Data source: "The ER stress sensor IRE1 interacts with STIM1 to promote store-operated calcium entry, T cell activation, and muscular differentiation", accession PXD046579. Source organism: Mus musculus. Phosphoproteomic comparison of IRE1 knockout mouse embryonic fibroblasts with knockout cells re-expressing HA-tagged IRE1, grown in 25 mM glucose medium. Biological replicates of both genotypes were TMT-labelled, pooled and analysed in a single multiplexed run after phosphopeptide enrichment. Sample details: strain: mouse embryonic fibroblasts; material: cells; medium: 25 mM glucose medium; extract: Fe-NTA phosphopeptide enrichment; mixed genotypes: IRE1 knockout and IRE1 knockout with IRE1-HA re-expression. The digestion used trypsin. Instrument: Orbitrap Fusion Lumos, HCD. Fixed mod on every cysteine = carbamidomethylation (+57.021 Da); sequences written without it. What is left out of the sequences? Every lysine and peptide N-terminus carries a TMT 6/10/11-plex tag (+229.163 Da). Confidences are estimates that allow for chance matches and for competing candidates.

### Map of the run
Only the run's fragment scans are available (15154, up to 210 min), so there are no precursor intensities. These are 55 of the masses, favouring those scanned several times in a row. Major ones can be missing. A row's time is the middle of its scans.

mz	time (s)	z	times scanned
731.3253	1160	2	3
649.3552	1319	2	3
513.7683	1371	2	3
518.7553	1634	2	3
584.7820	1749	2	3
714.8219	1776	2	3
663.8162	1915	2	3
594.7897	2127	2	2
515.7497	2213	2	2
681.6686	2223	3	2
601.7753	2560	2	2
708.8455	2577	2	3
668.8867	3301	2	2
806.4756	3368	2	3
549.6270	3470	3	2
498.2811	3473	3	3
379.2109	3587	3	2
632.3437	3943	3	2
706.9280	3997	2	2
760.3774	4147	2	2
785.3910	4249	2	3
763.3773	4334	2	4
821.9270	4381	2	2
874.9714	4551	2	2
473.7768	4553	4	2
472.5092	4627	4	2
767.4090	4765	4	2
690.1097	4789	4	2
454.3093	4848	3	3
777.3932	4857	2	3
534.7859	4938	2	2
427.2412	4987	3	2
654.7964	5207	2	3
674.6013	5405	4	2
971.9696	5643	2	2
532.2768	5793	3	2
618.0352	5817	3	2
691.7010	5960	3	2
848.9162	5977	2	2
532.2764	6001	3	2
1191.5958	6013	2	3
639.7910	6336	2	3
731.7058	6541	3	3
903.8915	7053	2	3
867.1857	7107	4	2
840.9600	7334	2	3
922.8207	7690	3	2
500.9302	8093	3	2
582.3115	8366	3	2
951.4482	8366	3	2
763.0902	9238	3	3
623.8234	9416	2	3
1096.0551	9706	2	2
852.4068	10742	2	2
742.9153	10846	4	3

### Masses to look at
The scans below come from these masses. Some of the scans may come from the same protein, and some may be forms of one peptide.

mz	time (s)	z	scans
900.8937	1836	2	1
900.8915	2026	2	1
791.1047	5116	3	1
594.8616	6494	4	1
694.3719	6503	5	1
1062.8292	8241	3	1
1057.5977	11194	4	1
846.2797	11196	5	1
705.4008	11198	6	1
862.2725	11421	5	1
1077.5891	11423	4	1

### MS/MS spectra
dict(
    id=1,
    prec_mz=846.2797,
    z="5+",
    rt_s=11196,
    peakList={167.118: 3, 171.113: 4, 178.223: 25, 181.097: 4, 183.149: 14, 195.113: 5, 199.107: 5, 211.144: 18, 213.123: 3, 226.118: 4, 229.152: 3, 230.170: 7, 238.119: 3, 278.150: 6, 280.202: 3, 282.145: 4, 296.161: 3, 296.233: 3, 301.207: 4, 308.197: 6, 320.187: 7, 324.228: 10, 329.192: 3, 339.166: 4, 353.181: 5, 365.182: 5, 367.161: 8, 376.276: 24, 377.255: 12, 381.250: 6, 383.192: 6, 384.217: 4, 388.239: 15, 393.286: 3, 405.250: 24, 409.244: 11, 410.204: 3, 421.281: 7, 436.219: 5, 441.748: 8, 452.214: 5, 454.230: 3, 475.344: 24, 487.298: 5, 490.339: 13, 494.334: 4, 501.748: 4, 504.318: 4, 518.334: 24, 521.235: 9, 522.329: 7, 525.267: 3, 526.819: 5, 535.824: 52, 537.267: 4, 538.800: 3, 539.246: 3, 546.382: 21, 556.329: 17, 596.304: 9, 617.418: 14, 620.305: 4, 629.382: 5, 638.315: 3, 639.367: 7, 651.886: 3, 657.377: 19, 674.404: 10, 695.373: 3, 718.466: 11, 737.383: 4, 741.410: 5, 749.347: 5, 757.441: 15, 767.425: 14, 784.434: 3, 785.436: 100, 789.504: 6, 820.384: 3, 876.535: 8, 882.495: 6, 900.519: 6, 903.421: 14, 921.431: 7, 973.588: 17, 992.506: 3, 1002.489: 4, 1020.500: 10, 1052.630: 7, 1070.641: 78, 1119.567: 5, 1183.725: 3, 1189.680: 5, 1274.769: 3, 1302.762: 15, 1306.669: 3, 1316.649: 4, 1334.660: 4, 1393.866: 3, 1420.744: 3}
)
First choice: ASPATQPPPLLPPSTPGPDATVVGSAPTPLLPPSATAAVK
Confidence in the match: 0.90
Close rivals: none close
Protein: KH domain-containing, RNA-binding, signal transduction-associated protein 1 (Khdrbs1, Q60749)
Peaks accounted for: 167.118 internal PP-CO, 171.113 internal AV, 181.097 internal TP-H2O, 183.149 internal PL-CO, 195.113 internal PP, 199.107 internal TP, 211.144 internal PL, 226.118 internal QP, 230.170 cleaved tag, 278.150 internal PTP-H2O, 282.145 internal PPS, 296.161 internal PTP, 301.207 b1, 308.197 internal PPL, 324.228 internal PLL, 353.181 internal TPGP, 367.161 internal PGPD, 376.276 y1, 383.192 internal PPST, 388.239 b2, 405.250 internal PPPL, 409.244 internal PTPL, 421.281 internal PPLL, 454.230 internal PPSAT, 475.344 y2, 487.298 y8^2, 518.334 internal PPPLL, 522.329 internal PTPLL, 525.267 internal PPSATA, 526.819 y9-H2O^2, 535.824 y9^2, 537.267 internal PPSTPG, 539.246 internal PGPDAT, 546.382 y3, 556.329 b4, 617.418 y4, 629.382 a5, 639.367 b5-H2O, 657.377 b5, 718.466 y5, 757.441 a6, 767.425 b6-H2O, 785.436 b6, 789.504 y6, 876.535 y7, 882.495 b7, 973.588 y8, 1052.630 y9-H2O, 1070.641 y9, 1183.725 y10, 1189.680 b10, 1274.769 a11, 1302.762 b11, 1393.866 y12

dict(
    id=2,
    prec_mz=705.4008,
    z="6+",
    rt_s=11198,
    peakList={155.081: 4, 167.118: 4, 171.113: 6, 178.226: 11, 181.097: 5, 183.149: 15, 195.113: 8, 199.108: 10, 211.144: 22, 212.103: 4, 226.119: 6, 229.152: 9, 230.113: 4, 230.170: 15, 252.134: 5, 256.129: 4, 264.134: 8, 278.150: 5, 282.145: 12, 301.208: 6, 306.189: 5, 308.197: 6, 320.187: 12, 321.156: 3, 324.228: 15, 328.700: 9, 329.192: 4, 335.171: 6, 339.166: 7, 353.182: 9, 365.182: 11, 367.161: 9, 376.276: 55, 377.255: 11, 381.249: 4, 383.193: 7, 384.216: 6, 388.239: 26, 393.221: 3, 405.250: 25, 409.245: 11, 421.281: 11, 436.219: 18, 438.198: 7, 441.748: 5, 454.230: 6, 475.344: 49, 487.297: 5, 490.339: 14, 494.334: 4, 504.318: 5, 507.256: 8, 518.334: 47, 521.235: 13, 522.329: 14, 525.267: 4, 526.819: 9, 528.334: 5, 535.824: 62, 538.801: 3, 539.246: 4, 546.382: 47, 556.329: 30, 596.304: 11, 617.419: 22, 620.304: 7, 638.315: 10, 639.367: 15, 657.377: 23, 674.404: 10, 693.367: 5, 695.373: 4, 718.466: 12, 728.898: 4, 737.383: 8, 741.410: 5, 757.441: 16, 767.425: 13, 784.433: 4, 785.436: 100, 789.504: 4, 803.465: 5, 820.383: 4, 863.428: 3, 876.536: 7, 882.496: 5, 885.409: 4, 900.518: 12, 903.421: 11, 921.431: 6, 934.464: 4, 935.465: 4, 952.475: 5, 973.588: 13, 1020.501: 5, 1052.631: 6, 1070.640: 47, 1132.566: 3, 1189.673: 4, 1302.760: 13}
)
The same neutral mass as scan 1, at another charge and at about the same time. Recurring here: scan 1's y4, y5, y6, y7, y8, y8^2, y9 and y9^2.
First choice: ASPATQPPPLLPPSTPGPDATVVGSAPTPLLPPSATAAVK
Confidence in the match: 0.90
Close rivals: none close
Protein: KH domain-containing, RNA-binding, signal transduction-associated protein 1 (Khdrbs1, Q60749)
Peaks accounted for: 155.081 internal PG, 167.118 internal PP-CO, 171.113 internal AV, 181.097 internal TP-H2O, 183.149 internal PL-CO, 195.113 internal PP, 199.108 internal TP, 211.144 internal PL, 212.103 internal TQ-H2O, 226.119 internal QP, 230.113 internal TQ, 230.170 cleaved tag, 252.134 internal PGP, 256.129 internal SPA, 264.134 internal PPS-H2O, 282.145 internal PPS, 301.208 b1, 308.197 internal PPL, 324.228 internal PLL, 353.182 internal TPGP, 367.161 internal PGPD, 376.276 y1, 383.193 internal PPST, 388.239 b2, 405.250 internal PPPL, 409.245 internal PTPL, 421.281 internal PPLL, 438.198 internal PGPDA, 454.230 internal PPSAT, 475.344 y2, 487.297 y8^2, 518.334 internal PPPLL, 522.329 internal PTPLL, 525.267 internal PPSATA, 526.819 y9-H2O^2, 528.334 a4, 535.824 y9^2, 539.246 internal PGPDAT, 546.382 y3, 556.329 b4, 617.419 y4, 639.367 b5-H2O, 657.377 b5, 718.466 y5, 757.441 a6, 767.425 b6-H2O, 785.436 b6, 789.504 y6, 876.536 y7, 882.496 b7, 973.588 y8, 1052.631 y9-H2O, 1070.640 y9, 1189.673 b10, 1302.760 b11

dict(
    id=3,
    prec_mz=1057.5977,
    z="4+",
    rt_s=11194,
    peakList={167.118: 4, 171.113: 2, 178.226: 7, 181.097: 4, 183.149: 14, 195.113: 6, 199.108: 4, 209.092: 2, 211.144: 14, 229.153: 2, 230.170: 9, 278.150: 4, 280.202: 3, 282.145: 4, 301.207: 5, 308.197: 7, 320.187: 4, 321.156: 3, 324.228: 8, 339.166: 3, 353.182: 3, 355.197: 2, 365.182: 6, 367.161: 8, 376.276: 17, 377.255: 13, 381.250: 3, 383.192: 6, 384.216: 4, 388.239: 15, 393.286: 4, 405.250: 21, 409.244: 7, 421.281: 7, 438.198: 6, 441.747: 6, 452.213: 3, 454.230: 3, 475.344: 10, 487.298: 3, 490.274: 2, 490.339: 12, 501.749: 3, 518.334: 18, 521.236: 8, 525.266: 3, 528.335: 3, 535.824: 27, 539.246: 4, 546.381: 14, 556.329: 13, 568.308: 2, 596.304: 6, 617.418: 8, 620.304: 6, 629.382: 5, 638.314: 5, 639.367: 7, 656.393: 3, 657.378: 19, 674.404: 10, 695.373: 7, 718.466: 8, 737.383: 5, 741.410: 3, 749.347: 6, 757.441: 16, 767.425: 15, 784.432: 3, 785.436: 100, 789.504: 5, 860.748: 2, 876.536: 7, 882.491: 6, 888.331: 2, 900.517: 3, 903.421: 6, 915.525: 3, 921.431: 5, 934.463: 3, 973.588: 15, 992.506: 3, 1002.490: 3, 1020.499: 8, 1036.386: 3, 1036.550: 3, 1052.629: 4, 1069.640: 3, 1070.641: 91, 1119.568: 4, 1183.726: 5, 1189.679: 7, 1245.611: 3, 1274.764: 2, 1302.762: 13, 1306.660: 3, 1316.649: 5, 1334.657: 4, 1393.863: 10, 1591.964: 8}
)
The same neutral mass as scan 1, at another charge and at about the same time. Shared peaks include that scan's y6, y7, y8, y8^2, y9, y9^2, y10 and y12.
First choice: ASPATQPPPLLPPSTPGPDATVVGSAPTPLLPPSATAAVK
Confidence in the match: 0.99
Close rivals: none close
Protein: KH domain-containing, RNA-binding, signal transduction-associated protein 1 (Khdrbs1, Q60749)
Peaks accounted for: 167.118 internal PP-CO, 171.113 internal AV, 181.097 internal TP-H2O, 183.149 internal PL-CO, 195.113 internal PP, 199.108 internal TP, 211.144 internal PL, 230.170 cleaved tag, 282.145 internal PPS, 301.207 b1, 308.197 internal PPL, 324.228 internal PLL, 353.182 internal TPGP, 367.161 internal PGPD, 376.276 y1, 383.192 internal PPST, 388.239 b2, 405.250 internal PPPL, 409.244 internal PTPL, 421.281 internal PPLL, 438.198 internal PGPDA, 454.230 internal PPSAT, 475.344 y2, 487.298 y8^2, 518.334 internal PPPLL, 525.266 internal PPSATA, 528.335 a4, 535.824 y9^2, 539.246 internal PGPDAT, 546.381 y3, 556.329 b4, 617.418 y4, 629.382 a5, 639.367 b5-H2O, 657.378 b5, 718.466 y5, 757.441 a6, 767.425 b6-H2O, 785.436 b6, 789.504 y6, 876.536 y7, 882.491 b7, 973.588 y8, 1052.629 y9-H2O, 1070.641 y9, 1183.726 y10, 1189.679 b10, 1274.764 a11, 1302.762 b11, 1393.863 y12, 1591.964 y14

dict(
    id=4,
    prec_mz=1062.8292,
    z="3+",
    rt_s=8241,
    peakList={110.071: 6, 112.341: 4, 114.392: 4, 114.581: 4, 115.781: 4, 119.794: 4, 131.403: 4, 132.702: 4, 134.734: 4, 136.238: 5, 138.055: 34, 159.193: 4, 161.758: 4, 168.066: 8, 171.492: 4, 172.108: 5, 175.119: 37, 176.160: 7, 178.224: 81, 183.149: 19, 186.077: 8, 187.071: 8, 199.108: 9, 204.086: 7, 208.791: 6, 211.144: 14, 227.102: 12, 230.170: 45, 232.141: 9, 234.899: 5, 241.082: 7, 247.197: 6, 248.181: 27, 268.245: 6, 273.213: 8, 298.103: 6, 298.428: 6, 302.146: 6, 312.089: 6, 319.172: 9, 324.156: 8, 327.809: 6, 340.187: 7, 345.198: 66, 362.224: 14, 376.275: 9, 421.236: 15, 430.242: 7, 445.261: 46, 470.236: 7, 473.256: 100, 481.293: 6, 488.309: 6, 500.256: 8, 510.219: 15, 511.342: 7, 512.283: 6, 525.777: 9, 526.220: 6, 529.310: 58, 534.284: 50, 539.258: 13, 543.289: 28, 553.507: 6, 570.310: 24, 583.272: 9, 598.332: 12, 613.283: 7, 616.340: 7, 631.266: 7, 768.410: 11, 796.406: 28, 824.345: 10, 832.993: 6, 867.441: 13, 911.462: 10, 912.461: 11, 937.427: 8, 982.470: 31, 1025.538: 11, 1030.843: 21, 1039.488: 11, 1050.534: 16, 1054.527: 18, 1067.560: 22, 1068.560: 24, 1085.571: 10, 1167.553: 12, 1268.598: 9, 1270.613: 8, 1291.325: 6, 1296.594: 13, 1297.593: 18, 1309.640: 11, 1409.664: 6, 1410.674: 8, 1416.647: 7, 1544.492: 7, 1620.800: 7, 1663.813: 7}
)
First choice: DQPPEADGQELPLEASDPESRS[+79.9663]PLSGR
Confidence in the match: 0.70
Close rivals: DQPPEADGQELPLEASDPES[+79.9663]RSPLSGR (0.20); DQPPEADGQELPLEAS[+79.9663]DPESRSPLSGR (0.05)
Protein: Calcium/calmodulin-dependent protein kinase kinase 2 (Camkk2, Q8C078)
Peaks accounted for (first sequence): 175.119 y1, 183.149 internal LP-CO, 187.071 internal AD, 199.108 internal PE-CO, 211.144 internal LP, 227.102 internal PE, 230.170 cleaved tag, 232.141 y2, 302.146 y3-NH3, 319.172 y3, 324.156 internal PPE, 340.187 internal ELP, 345.198 b1, 421.236 y8-H3PO4^2, 445.261 a2, 470.236 internal PESR, 473.256 b2, 510.219 internal PPEAD, 512.283 y5-NH3, 529.310 y5, 534.284 y10-H3PO4^2, 570.310 b3, 583.272 y10^2, 598.332 y6-H3PO4, 613.283 internal PLEASD, 768.410 a5, 796.406 b5, 867.441 b6, 982.470 b7, 1039.488 b8, 1067.560 y10-H3PO4, 1068.560 y10-H3PO4 iso1, 1167.553 b9, 1268.598 a10, 1296.594 b10, 1297.593 b10 iso1, 1409.664 b11, 1410.674 b11 iso1

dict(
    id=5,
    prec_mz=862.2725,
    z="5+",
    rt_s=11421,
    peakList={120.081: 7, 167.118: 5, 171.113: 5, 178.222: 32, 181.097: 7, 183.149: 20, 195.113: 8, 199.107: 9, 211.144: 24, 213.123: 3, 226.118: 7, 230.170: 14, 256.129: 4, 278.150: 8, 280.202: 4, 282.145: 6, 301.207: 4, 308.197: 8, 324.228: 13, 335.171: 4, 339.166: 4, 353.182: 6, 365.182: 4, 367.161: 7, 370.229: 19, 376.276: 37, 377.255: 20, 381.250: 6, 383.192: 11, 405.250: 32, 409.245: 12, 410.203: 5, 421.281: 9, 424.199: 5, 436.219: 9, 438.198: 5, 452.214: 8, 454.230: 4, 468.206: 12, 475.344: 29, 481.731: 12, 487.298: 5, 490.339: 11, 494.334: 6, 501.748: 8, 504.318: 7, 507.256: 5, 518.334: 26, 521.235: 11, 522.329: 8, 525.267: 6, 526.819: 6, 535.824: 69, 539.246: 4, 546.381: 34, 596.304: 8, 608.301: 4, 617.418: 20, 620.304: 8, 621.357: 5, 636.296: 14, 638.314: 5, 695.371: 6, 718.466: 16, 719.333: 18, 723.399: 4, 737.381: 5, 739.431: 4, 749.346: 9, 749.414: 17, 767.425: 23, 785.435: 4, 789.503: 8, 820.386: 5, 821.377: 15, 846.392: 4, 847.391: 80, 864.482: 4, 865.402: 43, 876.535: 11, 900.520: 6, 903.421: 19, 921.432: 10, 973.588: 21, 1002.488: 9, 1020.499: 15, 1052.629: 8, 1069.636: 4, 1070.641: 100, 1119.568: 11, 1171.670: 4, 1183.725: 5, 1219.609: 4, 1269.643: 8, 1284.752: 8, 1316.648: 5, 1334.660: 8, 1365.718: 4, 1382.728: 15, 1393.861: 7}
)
Against scan 1, this peptide measures about 79.96 Da heavier. Shared peaks include scan 1's y6, y7, y8, y8^2, y9, y9^2, y10 and y12. Moved by the same mass: scan 1's b2 to 468.206, b4 to 636.296, b6 to 865.402, b10 to 1269.643, b11 to 1382.728.
First choice: AS[+79.9663]PATQPPPLLPPSTPGPDATVVGSAPTPLLPPSATAAVK
Confidence in the match: 0.90
Close rivals: none close
Protein: KH domain-containing, RNA-binding, signal transduction-associated protein 1 (Khdrbs1, Q60749)
Peaks accounted for: 167.118 internal PP-CO, 171.113 internal AV, 181.097 internal TP-H2O, 183.149 internal PL-CO, 195.113 internal PP, 199.107 internal TP, 211.144 internal PL, 226.118 internal QP, 230.170 cleaved tag, 256.129 internal TPG, 282.145 internal PPS, 301.207 b1, 308.197 internal PPL, 324.228 internal PLL, 353.182 internal TPGP, 367.161 internal PGPD, 370.229 b2-H3PO4, 376.276 y1, 383.192 internal PPST, 405.250 internal PPPL, 409.245 internal PTPL, 421.281 internal PPLL, 438.198 internal PGPDA, 454.230 internal PPSAT, 468.206 b2, 475.344 y2, 487.298 y8^2, 518.334 internal PPPLL, 522.329 internal PTPLL, 525.267 internal PPSATA, 526.819 y9-H2O^2, 535.824 y9^2, 539.246 internal PGPDAT, 546.381 y3, 608.301 a4, 617.418 y4, 636.296 b4, 718.466 y5, 719.333 b5-H2O, 767.425 b6-H3PO4, 789.503 y6, 847.391 b6-H2O, 864.482 b7-H3PO4, 865.402 b6, 876.535 y7, 973.588 y8, 1052.629 y9-H2O, 1070.641 y9, 1171.670 b10-H3PO4, 1183.725 y10, 1269.643 b10, 1284.752 b11-H3PO4, 1382.728 b11, 1393.861 y12

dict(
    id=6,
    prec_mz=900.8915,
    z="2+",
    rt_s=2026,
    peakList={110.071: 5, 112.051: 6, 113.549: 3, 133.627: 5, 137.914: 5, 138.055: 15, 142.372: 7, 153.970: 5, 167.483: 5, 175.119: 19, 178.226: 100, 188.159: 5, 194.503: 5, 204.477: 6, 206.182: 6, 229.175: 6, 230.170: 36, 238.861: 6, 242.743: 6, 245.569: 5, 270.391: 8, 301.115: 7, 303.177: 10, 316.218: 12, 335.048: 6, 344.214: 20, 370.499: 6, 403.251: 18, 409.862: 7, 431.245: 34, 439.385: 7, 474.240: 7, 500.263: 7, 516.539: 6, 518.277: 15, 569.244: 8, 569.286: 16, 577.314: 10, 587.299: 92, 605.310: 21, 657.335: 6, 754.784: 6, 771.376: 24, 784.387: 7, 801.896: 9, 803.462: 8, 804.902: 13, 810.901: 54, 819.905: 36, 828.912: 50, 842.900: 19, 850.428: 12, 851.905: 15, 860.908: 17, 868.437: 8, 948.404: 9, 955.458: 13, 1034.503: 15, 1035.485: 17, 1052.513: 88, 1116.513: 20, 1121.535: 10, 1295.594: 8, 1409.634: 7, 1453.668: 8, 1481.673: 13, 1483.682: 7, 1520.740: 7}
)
First choice: NSSS[+79.9663]PPSPSSM[+15.9949]NQR
Confidence in the match: 0.75
Close rivals: NSSSPPS[+79.9663]PSSM[+15.9949]NQR (0.15)
Protein: Interferon regulatory factor 2-binding protein 2 (Irf2bp2, E9Q1P8)
Peaks accounted for (first sequence): 175.119 y1, 230.170 cleaved tag, 303.177 y2, 316.218 a1, 344.214 b1, 403.251 a2, 431.245 b2, 500.263 b3-H2O, 518.277 b3, 587.299 b4-H3PO4, 771.376 y7-CH4SO, 851.905 prec-H3PO4^2, 868.437 b7-H3PO4, 948.404 b7-H2O, 955.458 y9-CH4SO, 1052.513 b9-H3PO4, 1116.513 y10

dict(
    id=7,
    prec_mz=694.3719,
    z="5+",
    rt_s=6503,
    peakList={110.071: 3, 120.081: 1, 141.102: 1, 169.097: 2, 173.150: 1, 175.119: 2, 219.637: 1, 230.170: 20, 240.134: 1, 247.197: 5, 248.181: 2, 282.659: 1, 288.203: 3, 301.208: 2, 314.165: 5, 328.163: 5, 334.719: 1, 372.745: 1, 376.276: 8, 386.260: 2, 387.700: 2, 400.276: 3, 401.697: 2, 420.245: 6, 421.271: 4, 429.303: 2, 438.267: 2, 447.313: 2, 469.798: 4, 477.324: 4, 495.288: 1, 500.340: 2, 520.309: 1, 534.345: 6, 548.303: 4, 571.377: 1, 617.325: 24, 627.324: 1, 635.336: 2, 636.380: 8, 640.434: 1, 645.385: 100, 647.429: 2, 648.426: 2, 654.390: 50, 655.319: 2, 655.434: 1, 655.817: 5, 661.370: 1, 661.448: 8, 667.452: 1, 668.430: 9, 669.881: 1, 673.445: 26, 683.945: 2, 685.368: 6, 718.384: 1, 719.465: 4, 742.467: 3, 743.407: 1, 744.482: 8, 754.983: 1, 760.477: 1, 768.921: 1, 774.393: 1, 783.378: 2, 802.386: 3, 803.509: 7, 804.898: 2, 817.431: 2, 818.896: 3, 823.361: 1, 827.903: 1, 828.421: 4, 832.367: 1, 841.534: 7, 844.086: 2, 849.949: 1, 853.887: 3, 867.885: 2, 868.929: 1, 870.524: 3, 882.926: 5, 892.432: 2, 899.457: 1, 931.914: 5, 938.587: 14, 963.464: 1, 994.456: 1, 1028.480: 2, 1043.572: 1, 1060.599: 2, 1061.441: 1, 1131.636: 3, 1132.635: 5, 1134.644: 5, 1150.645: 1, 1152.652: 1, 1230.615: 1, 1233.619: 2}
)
First choice: AHGCFPEGRS[+79.9663]PTGAQPAAAKPPPLSAK
Confidence in the match: 0.98
Close rivals: none close
Protein: Interferon regulatory factor 2-binding protein 2 (Irf2bp2, E9Q1P8)
Peaks accounted for: 110.071 imm. H, 120.081 imm. F, 219.637 b2^2, 230.170 cleaved tag, 240.134 internal PAA, 301.208 b1, 328.163 b4^2, 372.745 y5^2, 376.276 y1, 401.697 b5^2, 421.271 y6^2, 429.303 y2-H2O, 438.267 b2, 447.313 y2, 469.798 y7^2, 495.288 b3, 500.340 internal AAK, 534.345 y3, 571.377 internal AAAK, 627.324 a4, 647.429 y4, 648.426 y8^2, 655.319 b4, 655.817 b10-H3PO4^2, 668.430 internal PAAAK, 683.945 y9^2, 719.465 y10^2, 744.482 y5, 754.983 y11^2, 774.393 a5, 783.378 b13-H3PO4^2, 802.386 b5, 803.509 y12^2, 818.896 b14-H3PO4^2, 823.361 b13-H2O^2, 832.367 b13^2, 841.534 y6, 844.086 b20^3, 867.885 b14^2, 882.926 b15-H3PO4^2, 931.914 b15^2, 938.587 y7, 1028.480 b7

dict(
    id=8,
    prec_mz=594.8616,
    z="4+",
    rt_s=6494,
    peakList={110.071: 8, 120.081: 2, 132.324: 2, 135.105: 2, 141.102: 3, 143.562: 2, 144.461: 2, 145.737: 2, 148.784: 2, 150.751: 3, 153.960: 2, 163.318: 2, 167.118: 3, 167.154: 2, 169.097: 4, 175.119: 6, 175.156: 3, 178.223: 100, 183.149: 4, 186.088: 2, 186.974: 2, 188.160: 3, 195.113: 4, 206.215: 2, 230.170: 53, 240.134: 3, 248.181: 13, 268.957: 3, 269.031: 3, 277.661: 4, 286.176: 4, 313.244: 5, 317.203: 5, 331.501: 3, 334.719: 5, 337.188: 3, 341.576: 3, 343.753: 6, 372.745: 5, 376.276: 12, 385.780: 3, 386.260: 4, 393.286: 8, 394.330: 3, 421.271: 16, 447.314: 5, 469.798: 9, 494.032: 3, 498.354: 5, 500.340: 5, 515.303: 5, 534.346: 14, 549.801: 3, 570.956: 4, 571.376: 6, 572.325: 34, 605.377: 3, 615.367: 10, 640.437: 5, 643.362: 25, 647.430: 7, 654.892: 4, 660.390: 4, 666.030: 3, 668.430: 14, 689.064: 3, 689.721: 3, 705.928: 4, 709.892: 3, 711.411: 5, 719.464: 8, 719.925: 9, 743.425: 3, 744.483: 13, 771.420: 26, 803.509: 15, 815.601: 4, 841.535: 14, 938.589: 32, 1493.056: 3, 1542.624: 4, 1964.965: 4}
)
Relative to scan 7, this peptide measures about 1091.41 Da lighter. The peaks in common include scan 7's y5, y5^2, y6, y6^2, y7, y7^2, y10^2 and y12^2.
First choice: SPTGAQPAAAKPPPLSAK
Confidence in the match: 0.99
Close rivals: none close
Protein: Interferon regulatory factor 2-binding protein 2 (Irf2bp2, E9Q1P8)
Peaks accounted for: 141.102 internal PA-CO, 167.118 internal PP-CO, 169.097 internal PA, 195.113 internal PP, 230.170 cleaved tag, 240.134 internal PAA, 317.203 b1, 372.745 y5^2, 376.276 y1, 386.260 a2, 421.271 y6^2, 447.314 y2, 469.798 y7^2, 500.340 internal AAK, 515.303 b3, 534.346 y3, 571.376 internal AAAK, 572.325 b4, 615.367 a5, 643.362 b5, 647.430 y4, 668.430 internal PAAAK, 711.411 b11-NH3^2, 719.464 y10^2, 719.925 b11^2, 743.425 a6, 744.483 y5, 771.420 b6, 803.509 y12^2, 841.535 y6, 938.589 y7

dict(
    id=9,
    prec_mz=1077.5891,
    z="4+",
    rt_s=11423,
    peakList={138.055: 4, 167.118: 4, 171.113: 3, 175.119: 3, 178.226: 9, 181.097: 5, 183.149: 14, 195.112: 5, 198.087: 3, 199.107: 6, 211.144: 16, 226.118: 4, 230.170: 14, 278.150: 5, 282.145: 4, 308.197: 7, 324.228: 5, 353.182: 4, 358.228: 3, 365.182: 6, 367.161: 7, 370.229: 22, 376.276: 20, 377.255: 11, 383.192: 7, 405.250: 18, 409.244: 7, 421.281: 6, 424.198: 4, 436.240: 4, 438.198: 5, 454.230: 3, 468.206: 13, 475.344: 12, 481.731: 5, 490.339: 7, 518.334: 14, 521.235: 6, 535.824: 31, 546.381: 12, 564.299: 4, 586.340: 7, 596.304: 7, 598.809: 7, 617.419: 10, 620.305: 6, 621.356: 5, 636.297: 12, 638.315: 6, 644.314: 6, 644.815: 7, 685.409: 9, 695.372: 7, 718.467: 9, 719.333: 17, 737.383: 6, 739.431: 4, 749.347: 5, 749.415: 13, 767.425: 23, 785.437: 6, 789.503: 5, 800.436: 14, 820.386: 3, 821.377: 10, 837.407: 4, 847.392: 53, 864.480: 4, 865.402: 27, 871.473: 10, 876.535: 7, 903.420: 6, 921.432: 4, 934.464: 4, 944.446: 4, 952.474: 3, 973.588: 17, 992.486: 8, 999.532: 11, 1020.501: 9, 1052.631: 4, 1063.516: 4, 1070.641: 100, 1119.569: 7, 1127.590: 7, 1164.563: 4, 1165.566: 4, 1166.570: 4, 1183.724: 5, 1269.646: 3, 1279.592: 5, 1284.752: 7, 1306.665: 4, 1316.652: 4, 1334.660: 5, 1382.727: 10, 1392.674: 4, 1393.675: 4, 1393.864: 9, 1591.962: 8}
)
The same neutral mass as scan 5, in a different charge state and at about the same time. Shared peaks include that scan's y5, y6, y7, y8, y9, y9^2, y10 and y12.
First choice: AS[+79.9663]PATQPPPLLPPSTPGPDATVVGSAPTPLLPPSATAAVK
Confidence in the match: 0.90
Close rivals: none close
Protein: KH domain-containing, RNA-binding, signal transduction-associated protein 1 (Khdrbs1, Q60749)
Peaks accounted for: 167.118 internal PP-CO, 171.113 internal AV, 181.097 internal TP-H2O, 183.149 internal PL-CO, 195.112 internal PP, 199.107 internal TP, 211.144 internal PL, 226.118 internal QP, 230.170 cleaved tag, 282.145 internal PPS, 308.197 internal PPL, 324.228 internal PLL, 353.182 internal TPGP, 367.161 internal PGPD, 370.229 b2-H3PO4, 376.276 y1, 383.192 internal PPST, 405.250 internal PPPL, 409.244 internal PTPL, 421.281 internal PPLL, 438.198 internal PGPDA, 454.230 internal PPSAT, 468.206 b2, 475.344 y2, 518.334 internal PPPLL, 535.824 y9^2, 546.381 y3, 617.419 y4, 636.297 b4, 718.467 y5, 719.333 b5-H2O, 767.425 b6-H3PO4, 789.503 y6, 837.407 a6, 847.392 b6-H2O, 864.480 b7-H3PO4, 865.402 b6, 876.535 y7, 944.446 b7-H2O, 973.588 y8, 1052.631 y9-H2O, 1070.641 y9, 1183.724 y10, 1269.646 b10, 1284.752 b11-H3PO4, 1382.727 b11, 1393.864 y12, 1591.962 y14

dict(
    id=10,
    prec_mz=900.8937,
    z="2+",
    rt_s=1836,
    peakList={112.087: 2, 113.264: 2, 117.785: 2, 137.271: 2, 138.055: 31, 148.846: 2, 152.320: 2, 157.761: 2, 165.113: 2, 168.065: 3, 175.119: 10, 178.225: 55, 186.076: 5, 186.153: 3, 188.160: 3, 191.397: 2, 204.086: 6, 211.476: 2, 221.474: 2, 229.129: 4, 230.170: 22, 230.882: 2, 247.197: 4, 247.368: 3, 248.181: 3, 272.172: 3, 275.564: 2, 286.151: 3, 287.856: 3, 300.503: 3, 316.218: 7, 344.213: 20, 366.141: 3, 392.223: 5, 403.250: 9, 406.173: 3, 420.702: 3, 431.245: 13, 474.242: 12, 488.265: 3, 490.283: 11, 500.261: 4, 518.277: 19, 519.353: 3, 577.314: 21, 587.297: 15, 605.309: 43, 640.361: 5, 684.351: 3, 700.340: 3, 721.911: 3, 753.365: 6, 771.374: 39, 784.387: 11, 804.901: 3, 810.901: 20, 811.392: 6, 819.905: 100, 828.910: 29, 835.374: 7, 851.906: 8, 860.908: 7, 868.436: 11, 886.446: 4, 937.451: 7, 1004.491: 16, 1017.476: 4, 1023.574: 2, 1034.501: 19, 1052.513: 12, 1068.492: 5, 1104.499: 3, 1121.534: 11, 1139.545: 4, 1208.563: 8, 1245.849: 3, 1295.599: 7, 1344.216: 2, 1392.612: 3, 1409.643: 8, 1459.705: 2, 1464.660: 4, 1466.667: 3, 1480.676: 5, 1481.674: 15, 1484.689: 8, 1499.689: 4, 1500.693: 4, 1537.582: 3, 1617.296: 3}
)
First choice: NSSSPPS[+79.9663]PSSM[+15.9949]NQR
Confidence in the match: 0.75
Close rivals: NSSSPPSPS[+79.9663]SM[+15.9949]NQR (0.15); NSSSPPSPSS[+79.9663]M[+15.9949]NQR (0.05)
Protein: Interferon regulatory factor 2-binding protein 2 (Irf2bp2, E9Q1P8)
Peaks accounted for (first sequence): 112.087 imm. R-NH3, 175.119 y1, 230.170 cleaved tag, 286.151 y2-NH3, 316.218 a1, 344.213 b1, 403.250 a2, 431.245 b2, 490.283 a3, 500.261 y4-CH4SO, 518.277 b3, 577.314 a4, 587.297 b4-H2O, 605.309 b4, 684.351 b5-H2O, 771.374 y7-CH4SO, 835.374 y7, 851.906 prec-H3PO4^2, 868.436 b7-H3PO4, 1052.513 b9-H3PO4, 1139.545 b10-H3PO4

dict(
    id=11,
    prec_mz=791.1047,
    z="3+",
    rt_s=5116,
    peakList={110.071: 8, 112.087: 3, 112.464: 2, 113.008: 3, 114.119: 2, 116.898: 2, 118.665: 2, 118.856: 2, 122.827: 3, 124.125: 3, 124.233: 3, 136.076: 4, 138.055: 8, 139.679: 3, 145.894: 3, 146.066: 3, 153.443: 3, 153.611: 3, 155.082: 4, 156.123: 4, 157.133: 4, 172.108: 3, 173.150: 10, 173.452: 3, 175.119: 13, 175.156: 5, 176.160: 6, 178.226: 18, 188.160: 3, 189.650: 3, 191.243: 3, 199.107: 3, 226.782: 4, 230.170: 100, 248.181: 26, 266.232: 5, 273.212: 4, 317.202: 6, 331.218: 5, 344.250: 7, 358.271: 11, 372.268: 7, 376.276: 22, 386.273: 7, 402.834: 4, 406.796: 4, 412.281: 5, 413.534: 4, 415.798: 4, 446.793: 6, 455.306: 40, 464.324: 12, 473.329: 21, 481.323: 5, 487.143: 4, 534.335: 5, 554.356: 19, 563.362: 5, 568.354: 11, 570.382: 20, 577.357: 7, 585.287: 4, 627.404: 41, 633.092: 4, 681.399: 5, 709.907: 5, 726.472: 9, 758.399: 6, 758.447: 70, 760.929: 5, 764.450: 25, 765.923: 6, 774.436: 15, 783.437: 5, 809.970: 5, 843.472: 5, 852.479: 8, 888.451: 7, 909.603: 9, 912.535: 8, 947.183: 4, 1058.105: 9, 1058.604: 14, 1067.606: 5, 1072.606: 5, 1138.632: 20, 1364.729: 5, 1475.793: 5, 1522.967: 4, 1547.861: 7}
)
First choice: RKPS[+79.9663]PEPEGEVGPPK
Confidence in the match: 0.99
Close rivals: none close
Protein: Interferon regulatory factor 2-binding protein 2 (Irf2bp2, E9Q1P8)
Peaks accounted for: 112.087 imm. R-NH3, 155.082 internal GP, 230.170 cleaved tag, 372.268 b2^2, 376.276 y1, 386.273 b1, 412.281 b3-NH3^2, 455.306 b4-H3PO4^2, 473.329 y2, 568.354 b6-H3PO4^2, 570.382 y3, 627.404 y4, 681.399 b8-H3PO4^2, 709.907 b9-H3PO4^2, 726.472 y5, 758.447 prec-H3PO4^3, 774.436 b10-H3PO4^2, 852.479 b12-H3PO4^2, 909.603 b4-H3PO4, 912.535 y7, 1138.632 y9, 1364.729 y11, 1547.861 b10-H3PO4

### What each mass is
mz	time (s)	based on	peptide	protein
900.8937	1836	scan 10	NSSSPPS[+79.9663]PSSM[+15.9949]NQR (site uncertain)	Irf2bp2
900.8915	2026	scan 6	NSSS[+79.9663]PPSPSSM[+15.9949]NQR (site uncertain)	Irf2bp2
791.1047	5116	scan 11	RKPS[+79.9663]PEPEGEVGPPK	Irf2bp2
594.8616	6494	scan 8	SPTGAQPAAAKPPPLSAK	Irf2bp2
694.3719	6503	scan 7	AHGCFPEGRS[+79.9663]PTGAQPAAAKPPPLSAK	Irf2bp2
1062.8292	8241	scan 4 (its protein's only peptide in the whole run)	DQPPEADGQELPLEASDPESRS[+79.9663]PLSGR (site uncertain)	Camkk2 (rests on one peptide)
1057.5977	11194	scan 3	ASPATQPPPLLPPSTPGPDATVVGSAPTPLLPPSATAAVK	Khdrbs1
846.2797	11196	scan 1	ASPATQPPPLLPPSTPGPDATVVGSAPTPLLPPSATAAVK	Khdrbs1
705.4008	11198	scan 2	ASPATQPPPLLPPSTPGPDATVVGSAPTPLLPPSATAAVK	Khdrbs1
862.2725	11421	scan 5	AS[+79.9663]PATQPPPLLPPSTPGPDATVVGSAPTPLLPPSATAAVK	Khdrbs1
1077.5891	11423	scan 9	AS[+79.9663]PATQPPPLLPPSTPGPDATVVGSAPTPLLPPSATAAVK	Khdrbs1

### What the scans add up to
- Scans 6, 7, 8, 10 and 11: 4 peptides of Interferon regulatory factor 2-binding protein 2 (Irf2bp2, E9Q1P8). These scans cover residues 62-88, 340-354 and 437-450 of its 570 residues.